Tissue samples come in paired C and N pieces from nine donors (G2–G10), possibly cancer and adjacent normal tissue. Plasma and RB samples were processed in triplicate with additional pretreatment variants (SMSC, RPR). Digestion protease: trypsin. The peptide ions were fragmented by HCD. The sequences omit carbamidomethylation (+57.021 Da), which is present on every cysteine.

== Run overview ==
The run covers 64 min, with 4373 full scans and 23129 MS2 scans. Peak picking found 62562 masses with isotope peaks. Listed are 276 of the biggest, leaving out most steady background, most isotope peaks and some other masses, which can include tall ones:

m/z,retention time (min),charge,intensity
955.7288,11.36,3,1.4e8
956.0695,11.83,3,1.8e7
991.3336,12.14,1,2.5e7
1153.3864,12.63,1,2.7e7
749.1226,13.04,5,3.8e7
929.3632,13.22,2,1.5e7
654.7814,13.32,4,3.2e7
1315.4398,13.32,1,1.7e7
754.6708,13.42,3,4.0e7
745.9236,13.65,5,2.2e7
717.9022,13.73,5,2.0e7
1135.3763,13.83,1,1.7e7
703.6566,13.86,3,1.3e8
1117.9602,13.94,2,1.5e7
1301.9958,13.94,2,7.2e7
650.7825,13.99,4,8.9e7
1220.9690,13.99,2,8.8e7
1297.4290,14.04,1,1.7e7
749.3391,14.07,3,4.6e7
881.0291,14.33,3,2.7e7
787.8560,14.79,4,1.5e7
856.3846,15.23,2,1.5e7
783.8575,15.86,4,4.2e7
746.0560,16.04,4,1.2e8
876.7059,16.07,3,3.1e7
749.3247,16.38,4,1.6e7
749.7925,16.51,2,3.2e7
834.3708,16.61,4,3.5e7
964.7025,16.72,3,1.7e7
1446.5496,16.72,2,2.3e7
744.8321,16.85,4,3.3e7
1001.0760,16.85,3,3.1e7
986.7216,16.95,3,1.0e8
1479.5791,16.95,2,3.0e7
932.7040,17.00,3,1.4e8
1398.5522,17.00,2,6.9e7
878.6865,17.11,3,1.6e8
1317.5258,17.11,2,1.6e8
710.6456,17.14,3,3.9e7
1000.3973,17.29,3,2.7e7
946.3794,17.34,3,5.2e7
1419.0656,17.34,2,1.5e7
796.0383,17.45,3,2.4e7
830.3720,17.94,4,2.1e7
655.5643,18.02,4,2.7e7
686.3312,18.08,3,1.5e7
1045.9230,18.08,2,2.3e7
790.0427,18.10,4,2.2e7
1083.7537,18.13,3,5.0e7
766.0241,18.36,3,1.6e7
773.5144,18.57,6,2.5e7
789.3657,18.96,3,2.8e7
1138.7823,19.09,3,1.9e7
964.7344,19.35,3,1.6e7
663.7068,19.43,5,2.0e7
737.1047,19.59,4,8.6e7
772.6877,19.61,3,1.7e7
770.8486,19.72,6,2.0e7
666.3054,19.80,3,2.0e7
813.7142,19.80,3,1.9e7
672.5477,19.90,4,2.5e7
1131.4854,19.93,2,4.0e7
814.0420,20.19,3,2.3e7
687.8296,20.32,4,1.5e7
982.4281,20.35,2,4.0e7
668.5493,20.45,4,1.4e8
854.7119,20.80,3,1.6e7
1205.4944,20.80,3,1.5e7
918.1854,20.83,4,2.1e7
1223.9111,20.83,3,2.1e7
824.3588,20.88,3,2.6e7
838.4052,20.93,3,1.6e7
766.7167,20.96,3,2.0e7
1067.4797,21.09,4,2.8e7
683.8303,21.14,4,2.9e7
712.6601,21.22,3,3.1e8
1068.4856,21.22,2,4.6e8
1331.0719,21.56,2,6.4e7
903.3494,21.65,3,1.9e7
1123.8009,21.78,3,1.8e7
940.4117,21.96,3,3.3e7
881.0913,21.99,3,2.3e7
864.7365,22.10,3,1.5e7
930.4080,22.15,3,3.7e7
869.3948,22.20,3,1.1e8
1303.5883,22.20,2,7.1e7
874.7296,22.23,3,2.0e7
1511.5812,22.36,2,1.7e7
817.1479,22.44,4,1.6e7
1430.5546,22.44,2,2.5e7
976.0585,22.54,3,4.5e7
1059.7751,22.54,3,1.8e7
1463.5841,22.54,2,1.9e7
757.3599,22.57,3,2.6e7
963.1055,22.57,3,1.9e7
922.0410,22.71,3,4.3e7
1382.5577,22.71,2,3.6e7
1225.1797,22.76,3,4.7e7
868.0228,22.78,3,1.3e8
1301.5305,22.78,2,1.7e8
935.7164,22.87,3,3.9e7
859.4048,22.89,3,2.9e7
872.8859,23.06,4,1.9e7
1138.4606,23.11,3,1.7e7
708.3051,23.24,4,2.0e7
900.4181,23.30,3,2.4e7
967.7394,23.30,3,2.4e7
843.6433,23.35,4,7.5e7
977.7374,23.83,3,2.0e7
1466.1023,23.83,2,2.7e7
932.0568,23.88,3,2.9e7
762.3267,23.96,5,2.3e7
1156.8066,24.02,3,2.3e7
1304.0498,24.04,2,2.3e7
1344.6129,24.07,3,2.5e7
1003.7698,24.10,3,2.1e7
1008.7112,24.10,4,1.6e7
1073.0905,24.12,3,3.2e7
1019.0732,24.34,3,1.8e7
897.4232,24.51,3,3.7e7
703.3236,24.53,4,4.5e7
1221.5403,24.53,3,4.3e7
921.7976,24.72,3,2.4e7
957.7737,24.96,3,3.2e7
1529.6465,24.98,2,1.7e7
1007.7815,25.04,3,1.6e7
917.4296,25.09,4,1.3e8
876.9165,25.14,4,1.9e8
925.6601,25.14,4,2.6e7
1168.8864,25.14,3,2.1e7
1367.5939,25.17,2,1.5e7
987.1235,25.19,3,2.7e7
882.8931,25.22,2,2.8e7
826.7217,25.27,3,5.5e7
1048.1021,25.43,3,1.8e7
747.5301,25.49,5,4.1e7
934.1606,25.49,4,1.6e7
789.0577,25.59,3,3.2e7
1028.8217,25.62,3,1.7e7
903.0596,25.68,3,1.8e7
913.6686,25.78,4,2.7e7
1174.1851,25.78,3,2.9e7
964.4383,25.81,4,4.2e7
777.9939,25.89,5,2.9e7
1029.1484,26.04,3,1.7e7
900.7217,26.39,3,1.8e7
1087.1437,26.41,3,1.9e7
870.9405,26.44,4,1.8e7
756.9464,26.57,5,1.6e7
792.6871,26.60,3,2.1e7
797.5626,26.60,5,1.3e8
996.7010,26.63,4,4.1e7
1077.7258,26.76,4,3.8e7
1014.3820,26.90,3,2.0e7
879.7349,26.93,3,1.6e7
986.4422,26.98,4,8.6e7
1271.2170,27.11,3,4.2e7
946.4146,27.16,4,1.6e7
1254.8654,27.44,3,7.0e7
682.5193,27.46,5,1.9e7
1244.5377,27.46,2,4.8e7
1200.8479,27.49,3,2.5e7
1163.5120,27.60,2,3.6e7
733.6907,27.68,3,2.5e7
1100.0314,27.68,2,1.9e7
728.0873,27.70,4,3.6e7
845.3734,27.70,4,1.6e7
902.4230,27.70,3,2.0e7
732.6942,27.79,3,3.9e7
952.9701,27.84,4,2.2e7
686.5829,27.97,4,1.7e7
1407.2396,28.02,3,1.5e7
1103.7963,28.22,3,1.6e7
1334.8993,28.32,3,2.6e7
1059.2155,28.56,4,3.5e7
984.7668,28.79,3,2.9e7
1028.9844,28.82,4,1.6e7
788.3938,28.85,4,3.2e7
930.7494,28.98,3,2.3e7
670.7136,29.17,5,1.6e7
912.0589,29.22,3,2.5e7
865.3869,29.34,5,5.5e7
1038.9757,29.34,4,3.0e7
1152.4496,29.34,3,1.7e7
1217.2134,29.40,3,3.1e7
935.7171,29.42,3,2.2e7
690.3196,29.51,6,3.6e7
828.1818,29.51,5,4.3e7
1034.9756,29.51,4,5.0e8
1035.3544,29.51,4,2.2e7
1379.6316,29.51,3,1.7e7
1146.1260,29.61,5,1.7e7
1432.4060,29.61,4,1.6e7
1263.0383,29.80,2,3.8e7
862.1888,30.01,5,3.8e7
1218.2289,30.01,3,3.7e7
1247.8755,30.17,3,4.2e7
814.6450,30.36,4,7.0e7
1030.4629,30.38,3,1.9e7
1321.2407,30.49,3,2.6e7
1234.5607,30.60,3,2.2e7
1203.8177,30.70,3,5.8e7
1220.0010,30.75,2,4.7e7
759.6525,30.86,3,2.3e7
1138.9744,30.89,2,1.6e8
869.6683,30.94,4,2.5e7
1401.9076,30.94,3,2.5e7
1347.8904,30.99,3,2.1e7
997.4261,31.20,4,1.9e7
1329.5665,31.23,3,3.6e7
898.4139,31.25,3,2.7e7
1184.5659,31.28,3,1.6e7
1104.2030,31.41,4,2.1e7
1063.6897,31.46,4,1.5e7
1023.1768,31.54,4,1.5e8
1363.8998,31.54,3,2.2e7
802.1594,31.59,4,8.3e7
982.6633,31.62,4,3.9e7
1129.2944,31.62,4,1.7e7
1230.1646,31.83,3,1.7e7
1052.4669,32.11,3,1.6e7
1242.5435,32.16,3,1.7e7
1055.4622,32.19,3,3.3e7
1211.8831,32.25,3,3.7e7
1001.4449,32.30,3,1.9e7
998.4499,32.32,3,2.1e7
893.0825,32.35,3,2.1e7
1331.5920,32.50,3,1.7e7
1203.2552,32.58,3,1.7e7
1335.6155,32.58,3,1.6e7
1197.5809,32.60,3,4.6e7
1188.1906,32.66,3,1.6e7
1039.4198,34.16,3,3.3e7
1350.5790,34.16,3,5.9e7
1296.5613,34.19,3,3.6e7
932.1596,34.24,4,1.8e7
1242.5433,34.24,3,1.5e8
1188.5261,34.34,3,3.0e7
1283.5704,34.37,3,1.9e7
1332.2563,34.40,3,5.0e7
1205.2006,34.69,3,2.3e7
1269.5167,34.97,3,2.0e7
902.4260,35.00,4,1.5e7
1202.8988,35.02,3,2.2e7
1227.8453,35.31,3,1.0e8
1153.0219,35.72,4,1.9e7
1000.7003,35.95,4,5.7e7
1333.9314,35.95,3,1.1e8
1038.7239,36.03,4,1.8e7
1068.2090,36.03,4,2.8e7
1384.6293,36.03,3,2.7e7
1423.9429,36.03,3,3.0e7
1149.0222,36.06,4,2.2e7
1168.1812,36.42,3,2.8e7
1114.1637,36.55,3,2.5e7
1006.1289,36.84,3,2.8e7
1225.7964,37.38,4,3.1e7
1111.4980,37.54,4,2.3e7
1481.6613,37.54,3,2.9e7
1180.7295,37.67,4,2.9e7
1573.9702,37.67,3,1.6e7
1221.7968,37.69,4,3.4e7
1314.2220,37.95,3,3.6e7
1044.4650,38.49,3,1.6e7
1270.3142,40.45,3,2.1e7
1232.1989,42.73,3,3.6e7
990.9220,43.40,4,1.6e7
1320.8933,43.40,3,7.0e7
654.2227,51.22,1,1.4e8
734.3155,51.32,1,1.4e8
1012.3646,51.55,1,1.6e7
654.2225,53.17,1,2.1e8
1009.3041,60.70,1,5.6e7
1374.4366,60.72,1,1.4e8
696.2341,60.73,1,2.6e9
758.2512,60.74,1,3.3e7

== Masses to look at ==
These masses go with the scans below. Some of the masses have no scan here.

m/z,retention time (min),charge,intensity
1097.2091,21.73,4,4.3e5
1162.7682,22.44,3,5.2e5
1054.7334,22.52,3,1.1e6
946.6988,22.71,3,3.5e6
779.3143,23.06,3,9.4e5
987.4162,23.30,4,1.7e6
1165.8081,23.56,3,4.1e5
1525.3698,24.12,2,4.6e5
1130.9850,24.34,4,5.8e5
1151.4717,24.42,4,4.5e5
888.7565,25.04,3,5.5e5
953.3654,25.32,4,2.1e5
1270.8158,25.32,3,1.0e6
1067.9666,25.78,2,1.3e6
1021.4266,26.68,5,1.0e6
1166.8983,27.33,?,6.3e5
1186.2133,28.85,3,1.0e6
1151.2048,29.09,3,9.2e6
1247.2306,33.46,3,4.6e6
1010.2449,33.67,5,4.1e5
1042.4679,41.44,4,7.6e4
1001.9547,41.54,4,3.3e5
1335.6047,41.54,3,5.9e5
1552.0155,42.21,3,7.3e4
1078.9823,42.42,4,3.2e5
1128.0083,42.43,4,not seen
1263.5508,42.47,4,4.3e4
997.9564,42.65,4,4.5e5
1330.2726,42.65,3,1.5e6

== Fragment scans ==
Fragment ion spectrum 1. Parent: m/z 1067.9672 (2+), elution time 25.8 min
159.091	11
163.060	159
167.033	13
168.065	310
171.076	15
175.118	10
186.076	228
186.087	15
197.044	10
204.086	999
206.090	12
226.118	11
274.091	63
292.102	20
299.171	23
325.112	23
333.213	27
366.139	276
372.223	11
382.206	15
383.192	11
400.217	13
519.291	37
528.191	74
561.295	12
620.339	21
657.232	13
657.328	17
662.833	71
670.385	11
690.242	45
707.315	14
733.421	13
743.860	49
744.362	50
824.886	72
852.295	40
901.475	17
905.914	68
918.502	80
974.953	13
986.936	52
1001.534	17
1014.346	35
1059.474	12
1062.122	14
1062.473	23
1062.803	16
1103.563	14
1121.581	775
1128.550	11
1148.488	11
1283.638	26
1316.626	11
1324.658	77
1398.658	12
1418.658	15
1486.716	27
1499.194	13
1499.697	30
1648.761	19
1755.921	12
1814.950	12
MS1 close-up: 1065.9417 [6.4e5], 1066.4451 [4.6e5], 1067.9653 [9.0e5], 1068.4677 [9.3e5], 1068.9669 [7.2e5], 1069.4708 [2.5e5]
Match: ANLTWSVK carrying about 1216 Da of N-glycan of unsettled composition (90%)
Peak assignments:
W immonium	159.091
HexNAc-2H2O	168.065
HexNAc-H2O	186.076
b2	186.087
HexNAc	204.086
b3	299.171
y3	333.213
HexHexNAc	366.139
a4	372.223
b4-H2O	382.206
b4-NH3	383.192
b4	400.217
y4	519.291
Hex2HexNAc	528.191
Y1++	561.295
y5	620.339
Y2++	662.833
y6	733.421
Y3++	743.860
Y3++ 13C	744.362
Y4++	824.886
Y5++	905.914
Y0	918.502
Y1	1121.581
Y2	1324.658
Y3	1486.716
Y4	1648.761

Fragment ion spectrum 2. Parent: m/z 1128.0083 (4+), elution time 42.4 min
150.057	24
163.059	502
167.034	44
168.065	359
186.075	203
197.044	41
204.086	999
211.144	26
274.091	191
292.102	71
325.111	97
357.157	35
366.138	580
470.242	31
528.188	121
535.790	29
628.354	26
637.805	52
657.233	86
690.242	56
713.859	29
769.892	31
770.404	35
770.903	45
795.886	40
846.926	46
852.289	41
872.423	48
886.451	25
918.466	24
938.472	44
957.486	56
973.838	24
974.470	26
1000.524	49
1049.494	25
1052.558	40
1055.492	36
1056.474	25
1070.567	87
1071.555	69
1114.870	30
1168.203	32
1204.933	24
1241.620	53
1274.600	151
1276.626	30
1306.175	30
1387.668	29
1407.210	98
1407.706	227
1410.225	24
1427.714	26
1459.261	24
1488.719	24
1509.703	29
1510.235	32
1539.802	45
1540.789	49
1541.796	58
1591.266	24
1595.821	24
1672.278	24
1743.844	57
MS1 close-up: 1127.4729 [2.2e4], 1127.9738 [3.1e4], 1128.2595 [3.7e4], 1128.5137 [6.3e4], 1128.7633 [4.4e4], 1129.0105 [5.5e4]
Match: MATPLLMQALPMGALPQGPMQNATK, glycosylated (about 1899 Da of glycan, composition uncertain) (90%)
Peak assignments:
HexNAc-2H2O	168.065
HexNAc-H2O	186.075
HexNAc	204.086
PL internal	211.144
PMQ internal	357.157
HexHexNAc	366.138
PMGAL internal	470.242
Hex2HexNAc	528.188
b8	886.451
y18-NH3++	918.466
Y1+++	938.472
b9	957.486
y9	974.470
b10-H2O	1052.558
b10	1070.567
Y5+++	1168.203
Y1++	1407.210
Y1++ 13C	1407.706
b15	1539.802

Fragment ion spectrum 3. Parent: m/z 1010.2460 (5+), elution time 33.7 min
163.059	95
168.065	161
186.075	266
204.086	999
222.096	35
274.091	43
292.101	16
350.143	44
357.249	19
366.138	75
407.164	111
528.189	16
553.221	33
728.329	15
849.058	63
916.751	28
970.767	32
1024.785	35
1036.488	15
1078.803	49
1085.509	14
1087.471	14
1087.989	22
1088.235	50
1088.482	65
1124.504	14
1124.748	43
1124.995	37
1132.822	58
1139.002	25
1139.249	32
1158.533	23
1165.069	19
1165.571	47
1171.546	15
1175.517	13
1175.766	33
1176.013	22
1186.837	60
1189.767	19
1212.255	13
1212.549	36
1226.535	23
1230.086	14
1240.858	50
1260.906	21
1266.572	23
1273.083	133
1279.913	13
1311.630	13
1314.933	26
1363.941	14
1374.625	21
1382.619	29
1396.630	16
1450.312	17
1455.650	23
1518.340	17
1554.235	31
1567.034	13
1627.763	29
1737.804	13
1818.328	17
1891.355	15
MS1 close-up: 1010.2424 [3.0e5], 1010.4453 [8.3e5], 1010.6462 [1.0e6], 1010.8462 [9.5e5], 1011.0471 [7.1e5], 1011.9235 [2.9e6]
Match: unknown

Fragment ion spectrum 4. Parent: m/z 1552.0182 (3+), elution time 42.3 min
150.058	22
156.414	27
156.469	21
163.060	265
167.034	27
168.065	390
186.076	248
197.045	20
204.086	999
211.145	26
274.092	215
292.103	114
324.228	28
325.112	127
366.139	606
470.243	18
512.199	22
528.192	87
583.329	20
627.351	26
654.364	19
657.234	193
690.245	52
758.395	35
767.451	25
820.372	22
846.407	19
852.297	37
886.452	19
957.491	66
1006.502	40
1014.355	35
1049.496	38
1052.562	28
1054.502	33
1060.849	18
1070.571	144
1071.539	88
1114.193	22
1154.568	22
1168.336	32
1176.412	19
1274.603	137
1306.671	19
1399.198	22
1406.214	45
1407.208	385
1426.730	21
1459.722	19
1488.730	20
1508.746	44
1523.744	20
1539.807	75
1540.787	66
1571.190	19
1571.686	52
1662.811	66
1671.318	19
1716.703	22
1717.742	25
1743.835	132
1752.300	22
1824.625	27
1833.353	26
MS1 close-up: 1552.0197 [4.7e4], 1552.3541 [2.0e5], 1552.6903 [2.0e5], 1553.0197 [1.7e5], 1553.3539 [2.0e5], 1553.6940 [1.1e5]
Match: MATPLLMQALPMGALPQGPMQNATK with an N-glycan of about 2044 Da, composition not settled (90%)
Peak assignments:
HexNAc-2H2O	168.065
HexNAc-H2O	186.076
HexNAc	204.086
PL internal	211.145
NeuAc-H2O	274.092
NeuAc	292.103
PLL internal	324.228
HexHexNAc	366.139
PMGAL internal	470.243
HexHexNAcFuc	512.199
Hex2HexNAc	528.192
PLLMQ internal	583.329
b6	627.351
PLLMQA internal	654.364
HexHexNAcNeuAc	657.234
b7	758.395
y8	846.407
b8	886.452
b9	957.491
b10-H2O	1052.562
y10-NH3	1054.502
b10	1070.571
y10	1071.539
Y4+++	1114.193
Y1++	1407.208
b14	1426.730
Y2++	1508.746
y15-NH3	1523.744
b15	1539.807
y15	1540.787

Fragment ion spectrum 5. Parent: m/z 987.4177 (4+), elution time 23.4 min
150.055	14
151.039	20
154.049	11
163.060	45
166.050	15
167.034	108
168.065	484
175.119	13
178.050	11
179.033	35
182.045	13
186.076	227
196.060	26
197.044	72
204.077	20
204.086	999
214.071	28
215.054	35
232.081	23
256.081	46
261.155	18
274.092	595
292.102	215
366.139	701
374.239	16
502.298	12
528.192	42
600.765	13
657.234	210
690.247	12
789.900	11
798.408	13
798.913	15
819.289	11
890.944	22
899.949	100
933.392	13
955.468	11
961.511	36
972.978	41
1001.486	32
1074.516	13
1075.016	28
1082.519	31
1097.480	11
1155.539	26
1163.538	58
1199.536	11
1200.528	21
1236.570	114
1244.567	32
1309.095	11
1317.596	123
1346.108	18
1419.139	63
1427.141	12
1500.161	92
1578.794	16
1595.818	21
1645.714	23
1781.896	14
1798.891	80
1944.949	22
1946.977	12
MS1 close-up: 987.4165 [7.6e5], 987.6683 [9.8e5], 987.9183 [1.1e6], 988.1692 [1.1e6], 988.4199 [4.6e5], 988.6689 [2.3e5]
Match: EAGN(HexNAc4Hex5Fuc1NeuAc2)HTSGAGLVQINK (90%)
Peak assignments:
HexNAc-2H2O	168.065
HexNAc-H2O	186.076
HexNAc	204.086
y2	261.155
NeuAc-H2O	274.092
NeuAc	292.102
HexHexNAc	366.139
y3	374.239
y4	502.298
Hex2HexNAc	528.192
HexHexNAcNeuAc	657.234
Y0++	798.408
Y0++ 13C	798.913
Y1++	899.949
Y1+Fuc++	972.978
Y2++	1001.486
Y2+Fuc++	1074.516
Y2+Fuc++ 13C	1075.016
Y3++	1082.519
Y4++	1163.538
Y5++	1244.567
Y0	1595.818
Y1	1798.891
Y1+Fuc	1944.949

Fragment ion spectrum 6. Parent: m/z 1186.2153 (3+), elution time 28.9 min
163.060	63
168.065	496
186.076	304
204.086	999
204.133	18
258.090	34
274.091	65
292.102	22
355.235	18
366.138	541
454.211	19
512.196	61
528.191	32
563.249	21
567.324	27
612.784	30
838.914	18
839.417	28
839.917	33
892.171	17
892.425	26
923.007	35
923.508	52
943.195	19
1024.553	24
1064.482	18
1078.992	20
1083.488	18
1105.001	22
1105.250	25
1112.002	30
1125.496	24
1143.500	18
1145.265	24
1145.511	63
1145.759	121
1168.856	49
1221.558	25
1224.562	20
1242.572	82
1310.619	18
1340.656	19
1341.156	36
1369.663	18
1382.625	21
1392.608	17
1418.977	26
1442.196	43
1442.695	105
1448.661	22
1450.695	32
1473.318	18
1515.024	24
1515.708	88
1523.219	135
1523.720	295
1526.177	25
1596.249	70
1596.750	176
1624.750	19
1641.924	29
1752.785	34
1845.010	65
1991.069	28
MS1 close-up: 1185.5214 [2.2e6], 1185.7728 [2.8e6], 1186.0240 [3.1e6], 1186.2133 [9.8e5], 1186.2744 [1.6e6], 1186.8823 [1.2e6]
Match: no peptide assigned

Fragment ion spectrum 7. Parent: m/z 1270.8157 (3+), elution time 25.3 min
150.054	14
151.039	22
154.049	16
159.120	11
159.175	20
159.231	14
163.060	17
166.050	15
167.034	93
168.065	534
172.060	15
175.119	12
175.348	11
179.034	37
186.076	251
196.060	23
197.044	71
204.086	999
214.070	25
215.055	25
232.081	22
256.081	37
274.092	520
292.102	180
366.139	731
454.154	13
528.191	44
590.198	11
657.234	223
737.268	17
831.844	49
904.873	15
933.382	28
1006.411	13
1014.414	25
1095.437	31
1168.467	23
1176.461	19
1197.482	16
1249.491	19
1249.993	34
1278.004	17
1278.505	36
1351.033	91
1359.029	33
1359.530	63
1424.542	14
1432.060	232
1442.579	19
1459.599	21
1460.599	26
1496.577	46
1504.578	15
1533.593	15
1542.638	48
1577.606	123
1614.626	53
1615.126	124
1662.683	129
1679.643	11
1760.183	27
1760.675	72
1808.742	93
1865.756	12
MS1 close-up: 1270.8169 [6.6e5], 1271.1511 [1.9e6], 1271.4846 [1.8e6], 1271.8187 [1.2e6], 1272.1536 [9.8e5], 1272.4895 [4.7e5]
Match: YECHFFN(HexNAc4Hex5Fuc1NeuAc2)GTER (90%)
Peak assignments:
HexNAc-2H2O	168.065
y1	175.119
HexNAc-H2O	186.076
HexNAc	204.086
NeuAc-H2O	274.092
NeuAc	292.102
HexHexNAc	366.139
Hex2HexNAc	528.191
b4	590.198
HexHexNAcNeuAc	657.234
b5	737.268
Y1++	831.844
Y1+Fuc++	904.873
Y2++	933.382
Y2+Fuc++	1006.411
Y3++	1014.414
Y4++	1095.437
Y5++	1176.461
Y0	1459.599
Y0 13C	1460.599
Y1	1662.683
Y1+Fuc	1808.742
Y2	1865.756

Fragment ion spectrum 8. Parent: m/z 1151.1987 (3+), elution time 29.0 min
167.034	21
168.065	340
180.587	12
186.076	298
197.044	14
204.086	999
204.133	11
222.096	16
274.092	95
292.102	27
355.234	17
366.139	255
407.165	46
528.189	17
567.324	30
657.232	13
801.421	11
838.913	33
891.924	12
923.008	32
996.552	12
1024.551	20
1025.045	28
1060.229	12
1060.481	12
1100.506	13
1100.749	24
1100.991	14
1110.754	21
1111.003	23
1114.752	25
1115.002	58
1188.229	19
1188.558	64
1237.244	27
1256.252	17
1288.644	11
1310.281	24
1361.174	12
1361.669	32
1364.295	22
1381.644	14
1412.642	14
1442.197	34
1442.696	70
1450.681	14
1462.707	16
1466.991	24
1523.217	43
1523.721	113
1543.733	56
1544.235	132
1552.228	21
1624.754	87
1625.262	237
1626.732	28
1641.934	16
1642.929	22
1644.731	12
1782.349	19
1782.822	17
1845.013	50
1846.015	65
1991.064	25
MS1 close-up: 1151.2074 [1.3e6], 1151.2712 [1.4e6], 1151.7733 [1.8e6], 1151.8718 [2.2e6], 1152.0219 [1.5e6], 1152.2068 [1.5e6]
Match: unassigned

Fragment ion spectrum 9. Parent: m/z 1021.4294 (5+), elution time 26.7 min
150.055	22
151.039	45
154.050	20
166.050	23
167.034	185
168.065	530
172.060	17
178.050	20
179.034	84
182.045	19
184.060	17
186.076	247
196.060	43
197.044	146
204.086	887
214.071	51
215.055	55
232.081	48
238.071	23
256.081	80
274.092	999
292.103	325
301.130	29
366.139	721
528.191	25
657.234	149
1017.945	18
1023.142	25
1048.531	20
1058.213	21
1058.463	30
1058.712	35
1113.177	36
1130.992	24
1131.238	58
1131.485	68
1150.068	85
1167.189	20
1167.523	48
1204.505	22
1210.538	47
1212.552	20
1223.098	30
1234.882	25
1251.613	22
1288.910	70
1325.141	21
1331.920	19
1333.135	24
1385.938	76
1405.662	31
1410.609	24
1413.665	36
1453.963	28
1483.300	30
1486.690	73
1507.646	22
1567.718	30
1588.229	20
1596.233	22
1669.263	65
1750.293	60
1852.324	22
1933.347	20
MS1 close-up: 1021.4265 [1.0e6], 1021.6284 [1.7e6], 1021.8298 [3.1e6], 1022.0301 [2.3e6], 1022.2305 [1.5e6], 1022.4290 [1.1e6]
Match: not identified

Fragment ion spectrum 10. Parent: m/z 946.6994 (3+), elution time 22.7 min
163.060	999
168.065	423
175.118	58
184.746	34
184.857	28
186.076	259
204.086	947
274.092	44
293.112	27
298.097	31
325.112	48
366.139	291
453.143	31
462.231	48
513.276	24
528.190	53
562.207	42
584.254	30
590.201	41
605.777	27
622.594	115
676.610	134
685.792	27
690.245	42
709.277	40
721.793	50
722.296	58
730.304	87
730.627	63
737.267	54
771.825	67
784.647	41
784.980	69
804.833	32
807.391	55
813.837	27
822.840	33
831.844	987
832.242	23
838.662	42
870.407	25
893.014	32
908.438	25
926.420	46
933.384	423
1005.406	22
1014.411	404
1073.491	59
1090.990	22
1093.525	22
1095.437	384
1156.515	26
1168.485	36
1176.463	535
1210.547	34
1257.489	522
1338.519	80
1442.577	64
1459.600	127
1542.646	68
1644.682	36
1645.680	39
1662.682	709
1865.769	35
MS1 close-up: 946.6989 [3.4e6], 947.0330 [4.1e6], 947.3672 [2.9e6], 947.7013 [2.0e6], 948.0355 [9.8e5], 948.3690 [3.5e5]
Match: YECHFFNGTER carrying about 1378 Da of N-glycan of unsettled composition (90%)
Peak assignments:
HexNAc-2H2O	168.065
y1	175.118
HexNAc-H2O	186.076
HexNAc	204.086
b2	293.112
CH internal	298.097
HexHexNAc	366.139
b3	453.143
y4	462.231
Hex2HexNAc	528.190
a4	562.207
y9++	584.254
b4	590.201
Y2+++	622.594
Y3+++	676.610
a5	709.277
Y0++	730.304
Y4+++	730.627
b5	737.267
Y5+++	784.647
Y5+++ 13C	784.980
Y1++	831.844
y7	870.407
Y2++	933.384
Y3++	1014.411
Y4++	1095.437
Y5++	1176.463
Y0	1459.600
Y1	1662.682
Y2	1865.769

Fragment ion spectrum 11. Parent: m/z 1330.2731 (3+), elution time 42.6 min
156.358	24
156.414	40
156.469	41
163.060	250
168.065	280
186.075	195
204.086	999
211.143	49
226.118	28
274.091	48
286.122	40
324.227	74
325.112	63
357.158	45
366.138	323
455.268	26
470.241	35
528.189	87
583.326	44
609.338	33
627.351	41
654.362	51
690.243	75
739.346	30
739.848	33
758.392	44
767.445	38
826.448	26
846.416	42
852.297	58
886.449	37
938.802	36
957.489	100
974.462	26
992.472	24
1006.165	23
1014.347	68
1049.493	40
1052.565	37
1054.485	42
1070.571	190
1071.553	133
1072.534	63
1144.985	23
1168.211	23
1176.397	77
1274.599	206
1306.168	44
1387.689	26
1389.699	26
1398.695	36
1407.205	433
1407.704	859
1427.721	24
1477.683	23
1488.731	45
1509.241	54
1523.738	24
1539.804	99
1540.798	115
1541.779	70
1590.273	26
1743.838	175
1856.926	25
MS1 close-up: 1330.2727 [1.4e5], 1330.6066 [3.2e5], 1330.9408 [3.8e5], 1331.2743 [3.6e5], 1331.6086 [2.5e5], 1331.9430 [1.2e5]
Match: MATPLLMQALPMGALPQGPMQNATK carrying about 1378 Da of N-glycan of unsettled composition (90%)
Peak assignments:
HexNAc-2H2O	168.065
HexNAc-H2O	186.075
HexNAc	204.086
PL internal	211.143
PQ internal	226.118
b3-H2O	286.122
PLL internal	324.227
PMQ internal	357.158
HexHexNAc	366.138
PLLM internal	455.268
PMGAL internal	470.241
Hex2HexNAc	528.189
PLLMQ internal	583.326
b6-H2O	609.338
b6	627.351
PLLMQA internal	654.362
b7	758.392
y8	846.416
b8	886.449
b9	957.489
y9	974.462
Y2+++	1006.165
b10-H2O	1052.565
b10	1070.571
Y5+++	1168.211
Y1++	1407.205
Y1++ 13C	1407.704
y15-NH3	1523.738
b15	1539.804
b15 13C	1540.798

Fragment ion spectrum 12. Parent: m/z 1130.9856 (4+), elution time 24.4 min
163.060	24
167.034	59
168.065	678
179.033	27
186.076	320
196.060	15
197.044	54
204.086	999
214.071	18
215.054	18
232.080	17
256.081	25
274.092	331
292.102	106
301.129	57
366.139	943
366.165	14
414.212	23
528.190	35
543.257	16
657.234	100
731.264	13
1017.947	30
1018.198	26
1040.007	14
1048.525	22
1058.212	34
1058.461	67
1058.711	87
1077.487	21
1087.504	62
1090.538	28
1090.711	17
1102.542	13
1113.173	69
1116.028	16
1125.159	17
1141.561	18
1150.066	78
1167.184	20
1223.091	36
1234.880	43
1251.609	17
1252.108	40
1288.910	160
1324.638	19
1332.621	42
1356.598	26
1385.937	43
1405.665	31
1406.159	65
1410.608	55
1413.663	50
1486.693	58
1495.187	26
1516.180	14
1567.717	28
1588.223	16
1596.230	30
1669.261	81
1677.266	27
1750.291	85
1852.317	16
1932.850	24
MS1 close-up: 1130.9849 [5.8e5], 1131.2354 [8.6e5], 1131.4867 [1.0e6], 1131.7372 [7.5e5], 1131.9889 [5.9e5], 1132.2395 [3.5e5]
Match: no reliable match

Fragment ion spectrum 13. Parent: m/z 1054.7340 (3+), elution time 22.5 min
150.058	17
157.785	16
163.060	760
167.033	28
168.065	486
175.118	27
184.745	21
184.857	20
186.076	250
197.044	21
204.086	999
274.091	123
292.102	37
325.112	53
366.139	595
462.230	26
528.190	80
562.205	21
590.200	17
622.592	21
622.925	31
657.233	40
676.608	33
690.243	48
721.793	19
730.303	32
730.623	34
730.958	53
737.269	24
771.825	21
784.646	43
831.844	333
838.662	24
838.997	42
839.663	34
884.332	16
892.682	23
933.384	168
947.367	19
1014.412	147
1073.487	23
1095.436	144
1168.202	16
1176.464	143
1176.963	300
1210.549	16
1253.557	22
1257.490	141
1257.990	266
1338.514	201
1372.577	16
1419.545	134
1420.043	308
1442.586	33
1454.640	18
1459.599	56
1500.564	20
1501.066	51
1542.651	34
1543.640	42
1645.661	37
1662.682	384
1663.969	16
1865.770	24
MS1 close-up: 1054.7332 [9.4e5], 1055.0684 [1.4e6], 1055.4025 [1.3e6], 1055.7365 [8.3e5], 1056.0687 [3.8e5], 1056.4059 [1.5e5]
Match: YECHFFNGTER with an N-glycan of about 1703 Da, composition not settled (90%)
Peak assignments:
HexNAc-2H2O	168.065
y1	175.118
HexNAc-H2O	186.076
HexNAc	204.086
HexHexNAc	366.139
y4	462.230
Hex2HexNAc	528.190
a4	562.205
b4	590.200
Y2+++	622.592
Y2+++ 13C	622.925
Y3+++	676.608
Y0++	730.303
Y4+++	730.623
Y4+++ 13C	730.958
b5	737.269
Y5+++	784.646
Y1++	831.844
b6	884.332
Y2++	933.384
Y3++	1014.412
Y4++	1095.436
Y5++	1176.464
Y5++ 13C	1176.963
Y0	1459.599
Y1	1662.682
Y2	1865.770

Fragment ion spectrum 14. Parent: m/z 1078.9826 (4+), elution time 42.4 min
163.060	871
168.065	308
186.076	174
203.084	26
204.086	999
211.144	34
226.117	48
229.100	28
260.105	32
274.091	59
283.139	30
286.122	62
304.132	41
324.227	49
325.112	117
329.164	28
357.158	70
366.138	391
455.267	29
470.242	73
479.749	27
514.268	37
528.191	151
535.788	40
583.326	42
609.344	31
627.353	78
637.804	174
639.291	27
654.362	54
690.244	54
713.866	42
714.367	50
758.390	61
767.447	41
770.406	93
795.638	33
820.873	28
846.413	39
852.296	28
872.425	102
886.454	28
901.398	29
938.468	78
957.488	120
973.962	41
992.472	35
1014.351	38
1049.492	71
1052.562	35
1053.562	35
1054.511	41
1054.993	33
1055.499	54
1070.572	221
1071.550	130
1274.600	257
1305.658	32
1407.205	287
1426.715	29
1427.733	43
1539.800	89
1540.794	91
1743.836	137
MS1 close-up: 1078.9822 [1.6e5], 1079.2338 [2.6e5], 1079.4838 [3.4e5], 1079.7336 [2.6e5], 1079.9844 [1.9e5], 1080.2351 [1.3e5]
Match: unknown

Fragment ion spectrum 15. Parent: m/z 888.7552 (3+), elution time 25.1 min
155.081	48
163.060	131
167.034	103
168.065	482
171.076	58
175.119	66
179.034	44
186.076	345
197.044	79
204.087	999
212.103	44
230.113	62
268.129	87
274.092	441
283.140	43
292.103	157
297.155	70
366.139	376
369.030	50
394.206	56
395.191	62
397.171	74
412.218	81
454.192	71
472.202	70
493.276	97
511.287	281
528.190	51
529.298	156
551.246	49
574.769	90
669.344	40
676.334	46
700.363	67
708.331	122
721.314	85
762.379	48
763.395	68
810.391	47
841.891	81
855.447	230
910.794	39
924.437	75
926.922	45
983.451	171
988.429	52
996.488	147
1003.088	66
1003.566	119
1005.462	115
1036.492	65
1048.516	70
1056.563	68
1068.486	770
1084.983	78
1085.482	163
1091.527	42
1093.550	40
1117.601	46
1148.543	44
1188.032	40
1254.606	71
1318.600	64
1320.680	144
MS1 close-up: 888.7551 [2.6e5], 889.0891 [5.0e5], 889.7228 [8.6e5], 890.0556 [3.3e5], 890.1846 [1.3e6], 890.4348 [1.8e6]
Match: QTISVP(ox)GP(ox)P(ox)GPP(ox)GPP(ox)GPP(ox)GTM(ox)GASSGVR (30%); or QTISVP(ox)GP(ox)P(ox)GPP(ox)GPP(ox)GP(ox)P(ox)GTMGASSGVR (5%)
The site of the modification is ambiguous.
Peak assignments (first sequence):
y1	175.119
b2-H2O	212.103
b2	230.113
P(ox)GP internal	268.129
P(ox)GP(ox)P(ox) internal	397.171
b4-H2O	412.218
P(ox)GP(ox)P(ox)G internal	454.192
b5-H2O	511.287
b5	529.298
P(ox)GP(ox)P(ox)GP internal	551.246
y12++	574.769
y15-CH4SO++	676.334
y15++	708.331
y18++	841.891
y20++	926.922
y21++	983.451
y23-CH4SO++	1036.492
y23++	1068.486
y12	1148.543
y14-CH4SO	1254.606
y14	1318.600

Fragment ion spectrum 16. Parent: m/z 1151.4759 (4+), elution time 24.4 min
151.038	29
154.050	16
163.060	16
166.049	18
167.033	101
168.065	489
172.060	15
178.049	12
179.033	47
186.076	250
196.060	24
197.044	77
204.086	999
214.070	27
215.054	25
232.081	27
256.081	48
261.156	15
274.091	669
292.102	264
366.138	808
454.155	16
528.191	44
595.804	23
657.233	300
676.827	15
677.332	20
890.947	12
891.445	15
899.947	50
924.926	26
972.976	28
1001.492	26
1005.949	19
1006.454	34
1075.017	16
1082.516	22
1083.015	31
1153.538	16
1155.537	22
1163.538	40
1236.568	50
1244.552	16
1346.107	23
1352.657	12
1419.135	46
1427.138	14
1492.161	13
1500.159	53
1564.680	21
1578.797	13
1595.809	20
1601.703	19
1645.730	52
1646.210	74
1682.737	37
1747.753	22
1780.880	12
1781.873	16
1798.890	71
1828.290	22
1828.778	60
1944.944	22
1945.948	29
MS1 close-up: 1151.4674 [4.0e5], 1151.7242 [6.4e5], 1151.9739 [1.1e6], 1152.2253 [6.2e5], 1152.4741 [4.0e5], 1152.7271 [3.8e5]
Match: none found

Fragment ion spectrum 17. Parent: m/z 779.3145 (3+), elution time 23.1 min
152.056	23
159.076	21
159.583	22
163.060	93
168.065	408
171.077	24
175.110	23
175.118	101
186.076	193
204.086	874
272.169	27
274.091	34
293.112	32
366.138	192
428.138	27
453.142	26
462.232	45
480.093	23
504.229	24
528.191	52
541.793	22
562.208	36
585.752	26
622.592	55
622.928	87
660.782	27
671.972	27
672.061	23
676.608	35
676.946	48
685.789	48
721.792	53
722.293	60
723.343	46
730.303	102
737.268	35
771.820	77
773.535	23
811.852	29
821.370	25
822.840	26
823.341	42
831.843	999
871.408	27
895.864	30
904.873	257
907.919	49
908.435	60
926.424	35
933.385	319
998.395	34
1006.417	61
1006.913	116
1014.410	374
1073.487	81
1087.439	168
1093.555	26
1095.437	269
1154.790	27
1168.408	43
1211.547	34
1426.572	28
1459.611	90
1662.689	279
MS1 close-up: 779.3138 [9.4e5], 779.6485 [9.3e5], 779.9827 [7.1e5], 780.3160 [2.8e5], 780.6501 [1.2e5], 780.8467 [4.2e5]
Match: YECHFFN(HexNAc2Hex2Fuc1)GTER (90%)
Peak assignments:
GT internal	159.076
HexNAc-2H2O	168.065
y1	175.118
HexNAc-H2O	186.076
HexNAc	204.086
b2	293.112
HexHexNAc	366.138
b3	453.142
y4	462.232
y8++	504.229
Hex2HexNAc	528.191
Y2+++	622.592
Y2+++ 13C	622.928
Y3+++	676.608
Y3+++ 13C	676.946
y6	723.343
Y0++	730.303
b5	737.268
Y1++	831.843
Y1+Fuc++	904.873
Y2++	933.385
b7	998.395
Y2+Fuc++	1006.417
Y2+Fuc++ 13C	1006.913
Y3++	1014.410
Y4++	1095.437
Y0	1459.611
Y1	1662.689

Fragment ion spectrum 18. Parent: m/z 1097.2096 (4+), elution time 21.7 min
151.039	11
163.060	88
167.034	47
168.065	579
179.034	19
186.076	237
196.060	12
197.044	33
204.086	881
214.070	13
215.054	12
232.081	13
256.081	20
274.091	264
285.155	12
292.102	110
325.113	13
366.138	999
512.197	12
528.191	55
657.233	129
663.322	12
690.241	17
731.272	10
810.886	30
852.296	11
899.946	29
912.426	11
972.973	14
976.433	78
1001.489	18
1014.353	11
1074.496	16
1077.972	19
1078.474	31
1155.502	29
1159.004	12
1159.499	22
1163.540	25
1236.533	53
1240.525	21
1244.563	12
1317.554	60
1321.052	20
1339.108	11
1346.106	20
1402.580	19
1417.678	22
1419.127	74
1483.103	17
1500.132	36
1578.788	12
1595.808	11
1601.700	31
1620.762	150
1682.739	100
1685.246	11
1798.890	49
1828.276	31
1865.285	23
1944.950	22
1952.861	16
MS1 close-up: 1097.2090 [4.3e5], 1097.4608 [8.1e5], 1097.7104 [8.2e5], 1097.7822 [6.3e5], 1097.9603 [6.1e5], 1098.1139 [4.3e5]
Match: not identified

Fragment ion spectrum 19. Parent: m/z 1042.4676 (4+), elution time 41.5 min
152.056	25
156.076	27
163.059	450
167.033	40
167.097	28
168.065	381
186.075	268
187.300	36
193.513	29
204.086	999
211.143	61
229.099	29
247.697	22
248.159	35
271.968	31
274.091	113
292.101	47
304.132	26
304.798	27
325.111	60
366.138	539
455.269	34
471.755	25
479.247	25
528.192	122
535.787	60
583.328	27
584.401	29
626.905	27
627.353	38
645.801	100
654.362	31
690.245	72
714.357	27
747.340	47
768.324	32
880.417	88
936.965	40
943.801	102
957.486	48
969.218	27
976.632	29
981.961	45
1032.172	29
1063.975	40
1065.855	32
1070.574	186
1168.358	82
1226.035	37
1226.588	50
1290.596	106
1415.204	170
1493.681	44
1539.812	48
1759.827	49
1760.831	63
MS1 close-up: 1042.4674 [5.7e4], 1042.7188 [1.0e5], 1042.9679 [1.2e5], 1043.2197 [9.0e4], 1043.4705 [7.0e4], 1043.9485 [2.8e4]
Match: MATPLLMQALPMGALPQGPM(ox)QNATK carrying about 1541 Da of N-glycan of unsettled composition (90%)
Peak assignments:
HexNAc-2H2O	168.065
HexNAc-H2O	186.075
HexNAc	204.086
PL internal	211.143
PM internal	229.099
y2	248.159
b3	304.132
HexHexNAc	366.138
PLLM internal	455.269
Hex2HexNAc	528.192
PLLMQ internal	583.328
b6	627.353
PLLMQA internal	654.362
Y5++++	880.417
Y1+++	943.801
b9	957.486
b10	1070.574
Y1++	1415.204
b15	1539.812
Y5++	1759.827

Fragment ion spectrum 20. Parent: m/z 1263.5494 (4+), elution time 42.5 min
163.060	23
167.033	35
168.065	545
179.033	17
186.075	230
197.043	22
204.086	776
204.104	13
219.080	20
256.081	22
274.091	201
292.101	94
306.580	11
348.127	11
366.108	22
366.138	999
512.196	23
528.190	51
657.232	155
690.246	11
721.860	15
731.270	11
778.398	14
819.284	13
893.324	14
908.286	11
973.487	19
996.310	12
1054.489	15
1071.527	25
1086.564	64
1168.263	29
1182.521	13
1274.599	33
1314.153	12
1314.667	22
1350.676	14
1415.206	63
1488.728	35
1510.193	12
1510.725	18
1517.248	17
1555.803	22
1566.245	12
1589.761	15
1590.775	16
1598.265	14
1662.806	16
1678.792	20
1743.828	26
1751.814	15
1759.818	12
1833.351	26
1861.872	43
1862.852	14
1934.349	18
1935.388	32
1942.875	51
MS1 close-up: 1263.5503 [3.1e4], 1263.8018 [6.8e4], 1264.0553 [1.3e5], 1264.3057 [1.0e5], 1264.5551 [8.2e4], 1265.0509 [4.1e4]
Match: M(ox)ATPLLMQALPMGALPQGPMQN(HexNAc5Hex6Fuc1NeuAc1)ATK (90%)
Peak assignments:
HexNAc-2H2O	168.065
HexNAc-H2O	186.075
HexNAc	204.086
b2	219.080
NeuAc-H2O	274.091
NeuAc	292.101
HexHexNAc	366.138
HexHexNAcFuc	512.196
Hex2HexNAc	528.190
HexHexNAcNeuAc	657.232
b9	973.487
y10-NH3	1054.489
y10	1071.527
b10	1086.564
b12	1314.667
Y1++	1415.206
b15	1555.803
Y2+Fuc++	1589.761
Y4++	1678.792
Y5++	1759.818

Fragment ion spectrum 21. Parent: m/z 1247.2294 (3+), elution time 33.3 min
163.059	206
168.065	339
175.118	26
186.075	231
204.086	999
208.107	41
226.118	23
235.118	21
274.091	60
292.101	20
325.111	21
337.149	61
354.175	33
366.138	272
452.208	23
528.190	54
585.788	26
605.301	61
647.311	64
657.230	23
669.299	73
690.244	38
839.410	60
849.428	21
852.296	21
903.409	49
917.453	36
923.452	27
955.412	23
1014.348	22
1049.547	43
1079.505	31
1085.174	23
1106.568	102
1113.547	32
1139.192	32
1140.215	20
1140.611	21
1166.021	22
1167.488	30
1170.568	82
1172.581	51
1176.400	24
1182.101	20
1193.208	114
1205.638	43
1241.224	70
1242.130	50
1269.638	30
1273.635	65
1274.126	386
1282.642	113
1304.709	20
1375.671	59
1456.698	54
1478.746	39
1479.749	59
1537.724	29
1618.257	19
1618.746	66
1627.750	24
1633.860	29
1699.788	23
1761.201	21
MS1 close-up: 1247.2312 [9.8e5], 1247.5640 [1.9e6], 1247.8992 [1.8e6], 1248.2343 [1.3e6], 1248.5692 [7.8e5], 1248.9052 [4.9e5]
Match: QPQPNVSELVVGPLPHPSYM(ox)R carrying about 1378 Da of N-glycan of unsettled composition (90%)
Peak assignments:
HexNAc-2H2O	168.065
y1	175.118
HexNAc-H2O	186.075
HexNAc	204.086
b2-H2O	208.107
b2	226.118
PH internal	235.118
b3-NH3	337.149
b3	354.175
HexHexNAc	366.138
y7++	452.208
Hex2HexNAc	528.190
y10++	585.788
y5-CH4SO	605.301
b6-NH3	647.311
y5	669.299
y7-CH4SO	839.410
y15++	849.428
y7	903.409
y9-CH4SO	1049.547
Y5+++	1085.174
y10-CH4SO	1106.568
y9	1113.547
y10	1170.568
y11-CH4SO	1205.638
y11	1269.638
Y1++	1282.642
y12-CH4SO	1304.709
y15-CH4SO	1633.860

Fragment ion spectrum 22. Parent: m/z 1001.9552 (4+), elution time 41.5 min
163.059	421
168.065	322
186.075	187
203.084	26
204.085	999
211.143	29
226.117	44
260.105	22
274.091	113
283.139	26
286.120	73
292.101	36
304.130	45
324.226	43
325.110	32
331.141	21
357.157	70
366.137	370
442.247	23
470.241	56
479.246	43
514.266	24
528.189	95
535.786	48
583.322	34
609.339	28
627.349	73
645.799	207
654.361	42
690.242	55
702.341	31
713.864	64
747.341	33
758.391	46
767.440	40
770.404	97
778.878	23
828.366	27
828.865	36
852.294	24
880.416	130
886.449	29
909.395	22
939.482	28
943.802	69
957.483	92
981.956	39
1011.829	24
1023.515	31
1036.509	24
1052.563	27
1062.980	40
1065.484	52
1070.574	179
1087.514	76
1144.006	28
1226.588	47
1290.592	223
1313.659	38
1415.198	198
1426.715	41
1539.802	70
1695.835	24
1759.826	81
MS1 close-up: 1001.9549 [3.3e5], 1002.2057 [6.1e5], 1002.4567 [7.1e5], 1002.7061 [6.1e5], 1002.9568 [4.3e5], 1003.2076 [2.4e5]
Match: MATPLLMQALPMGALPQGPM(ox)QNATK plus an N-glycan near 1378 Da; its composition is open (90%)
Peak assignments:
HexNAc-2H2O	168.065
HexNAc-H2O	186.075
b2	203.084
HexNAc	204.085
PL internal	211.143
PQ internal	226.117
MQ internal	260.105
PQG internal	283.139
b3-H2O	286.120
b3	304.130
PLL internal	324.226
MQA internal	331.141
PMGA internal	357.157
HexHexNAc	366.137
PMGAL internal	470.241
b5	514.266
Hex2HexNAc	528.189
PLLMQ internal	583.322
b6-H2O	609.339
b6	627.349
PLLMQA internal	654.361
b7	758.391
y15++	778.878
Y5++++	880.416
b8	886.449
b9-H2O	939.482
Y1+++	943.802
b9	957.483
y10-CH4SO	1023.515
b10-H2O	1052.563
b10	1070.574
y10	1087.514
Y0++	1313.659
Y1++	1415.198
b14	1426.715
b15	1539.802
Y5++	1759.826

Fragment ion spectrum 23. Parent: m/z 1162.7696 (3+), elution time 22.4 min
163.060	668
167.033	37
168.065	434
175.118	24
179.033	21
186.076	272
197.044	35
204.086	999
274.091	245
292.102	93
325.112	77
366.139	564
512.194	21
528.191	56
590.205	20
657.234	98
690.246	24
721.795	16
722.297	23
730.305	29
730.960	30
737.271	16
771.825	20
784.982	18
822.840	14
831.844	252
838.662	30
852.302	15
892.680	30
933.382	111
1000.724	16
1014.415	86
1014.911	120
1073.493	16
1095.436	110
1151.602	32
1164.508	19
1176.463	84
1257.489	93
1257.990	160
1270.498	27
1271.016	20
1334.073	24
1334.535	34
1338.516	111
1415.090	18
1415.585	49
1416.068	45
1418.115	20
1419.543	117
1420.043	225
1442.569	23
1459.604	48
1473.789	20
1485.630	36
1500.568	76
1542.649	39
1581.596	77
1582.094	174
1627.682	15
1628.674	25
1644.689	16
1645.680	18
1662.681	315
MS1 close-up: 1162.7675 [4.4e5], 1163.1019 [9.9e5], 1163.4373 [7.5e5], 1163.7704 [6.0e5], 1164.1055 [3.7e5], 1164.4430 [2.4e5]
Match: YECHFFNGTER, glycosylated (about 2027 Da of glycan, composition uncertain) (90%)
Peak assignments:
HexNAc-2H2O	168.065
y1	175.118
HexNAc-H2O	186.076
HexNAc	204.086
HexHexNAc	366.139
Hex2HexNAc	528.191
b4	590.205
Y0++	730.305
b5	737.271
Y1++	831.844
Y2++	933.382
Y3++	1014.415
Y3++ 13C	1014.911
Y4++	1095.436
Y5++	1176.463
Y0	1459.604
Y1	1662.681

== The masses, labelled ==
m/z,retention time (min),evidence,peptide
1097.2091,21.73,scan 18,not assigned
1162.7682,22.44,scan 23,YECHFFNGTER carrying about 2027 Da of N-glycan of unsettled composition
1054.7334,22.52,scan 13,"YECHFFNGTER, glycosylated (about 1703 Da of glycan, composition uncertain)"
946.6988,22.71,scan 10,YECHFFNGTER plus an N-glycan near 1378 Da; its composition is open
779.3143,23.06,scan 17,YECHFFN(HexNAc2Hex2Fuc1)GTER
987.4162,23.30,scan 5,EAGN(HexNAc4Hex5Fuc1NeuAc2)HTSGAGLVQINK
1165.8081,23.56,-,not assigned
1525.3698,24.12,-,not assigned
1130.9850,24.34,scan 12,not assigned
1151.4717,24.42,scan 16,not assigned
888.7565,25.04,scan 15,QTISVP(ox)GP(ox)P(ox)GPP(ox)GPP(ox)GPP(ox)GTM(ox)GASSGVR (only a guess)
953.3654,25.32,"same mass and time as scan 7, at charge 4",YECHFFN(HexNAc4Hex5Fuc1NeuAc2)GTER
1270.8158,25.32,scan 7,YECHFFN(HexNAc4Hex5Fuc1NeuAc2)GTER
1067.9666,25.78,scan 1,ANLTWSVK carrying about 1216 Da of N-glycan of unsettled composition
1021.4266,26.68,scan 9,not assigned
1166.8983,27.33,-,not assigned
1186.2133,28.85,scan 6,not assigned
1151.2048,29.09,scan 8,not assigned
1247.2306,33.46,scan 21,QPQPNVSELVVGPLPHPSYM(ox)R plus an N-glycan near 1378 Da; its composition is open
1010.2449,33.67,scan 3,not assigned
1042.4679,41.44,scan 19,"MATPLLMQALPMGALPQGPM(ox)QNATK with an N-glycan of about 1541 Da, composition not settled"
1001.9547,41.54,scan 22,MATPLLMQALPMGALPQGPM(ox)QNATK carrying about 1378 Da of N-glycan of unsettled composition
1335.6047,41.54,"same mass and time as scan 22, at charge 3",MATPLLMQALPMGALPQGPM(ox)QNATK plus an N-glycan near 1378 Da; its composition is open
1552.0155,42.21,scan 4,"MATPLLMQALPMGALPQGPMQNATK, glycosylated (about 2044 Da of glycan, composition uncertain)"
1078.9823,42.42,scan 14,not assigned
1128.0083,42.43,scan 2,"MATPLLMQALPMGALPQGPMQNATK with an N-glycan of about 1899 Da, composition not settled"
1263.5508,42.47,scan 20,M(ox)ATPLLMQALPMGALPQGPMQN(HexNAc5Hex6Fuc1NeuAc1)ATK
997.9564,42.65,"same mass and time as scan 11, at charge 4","MATPLLMQALPMGALPQGPMQNATK, glycosylated (about 1378 Da of glycan, composition uncertain)"
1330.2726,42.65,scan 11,MATPLLMQALPMGALPQGPMQNATK carrying about 1378 Da of N-glycan of unsettled composition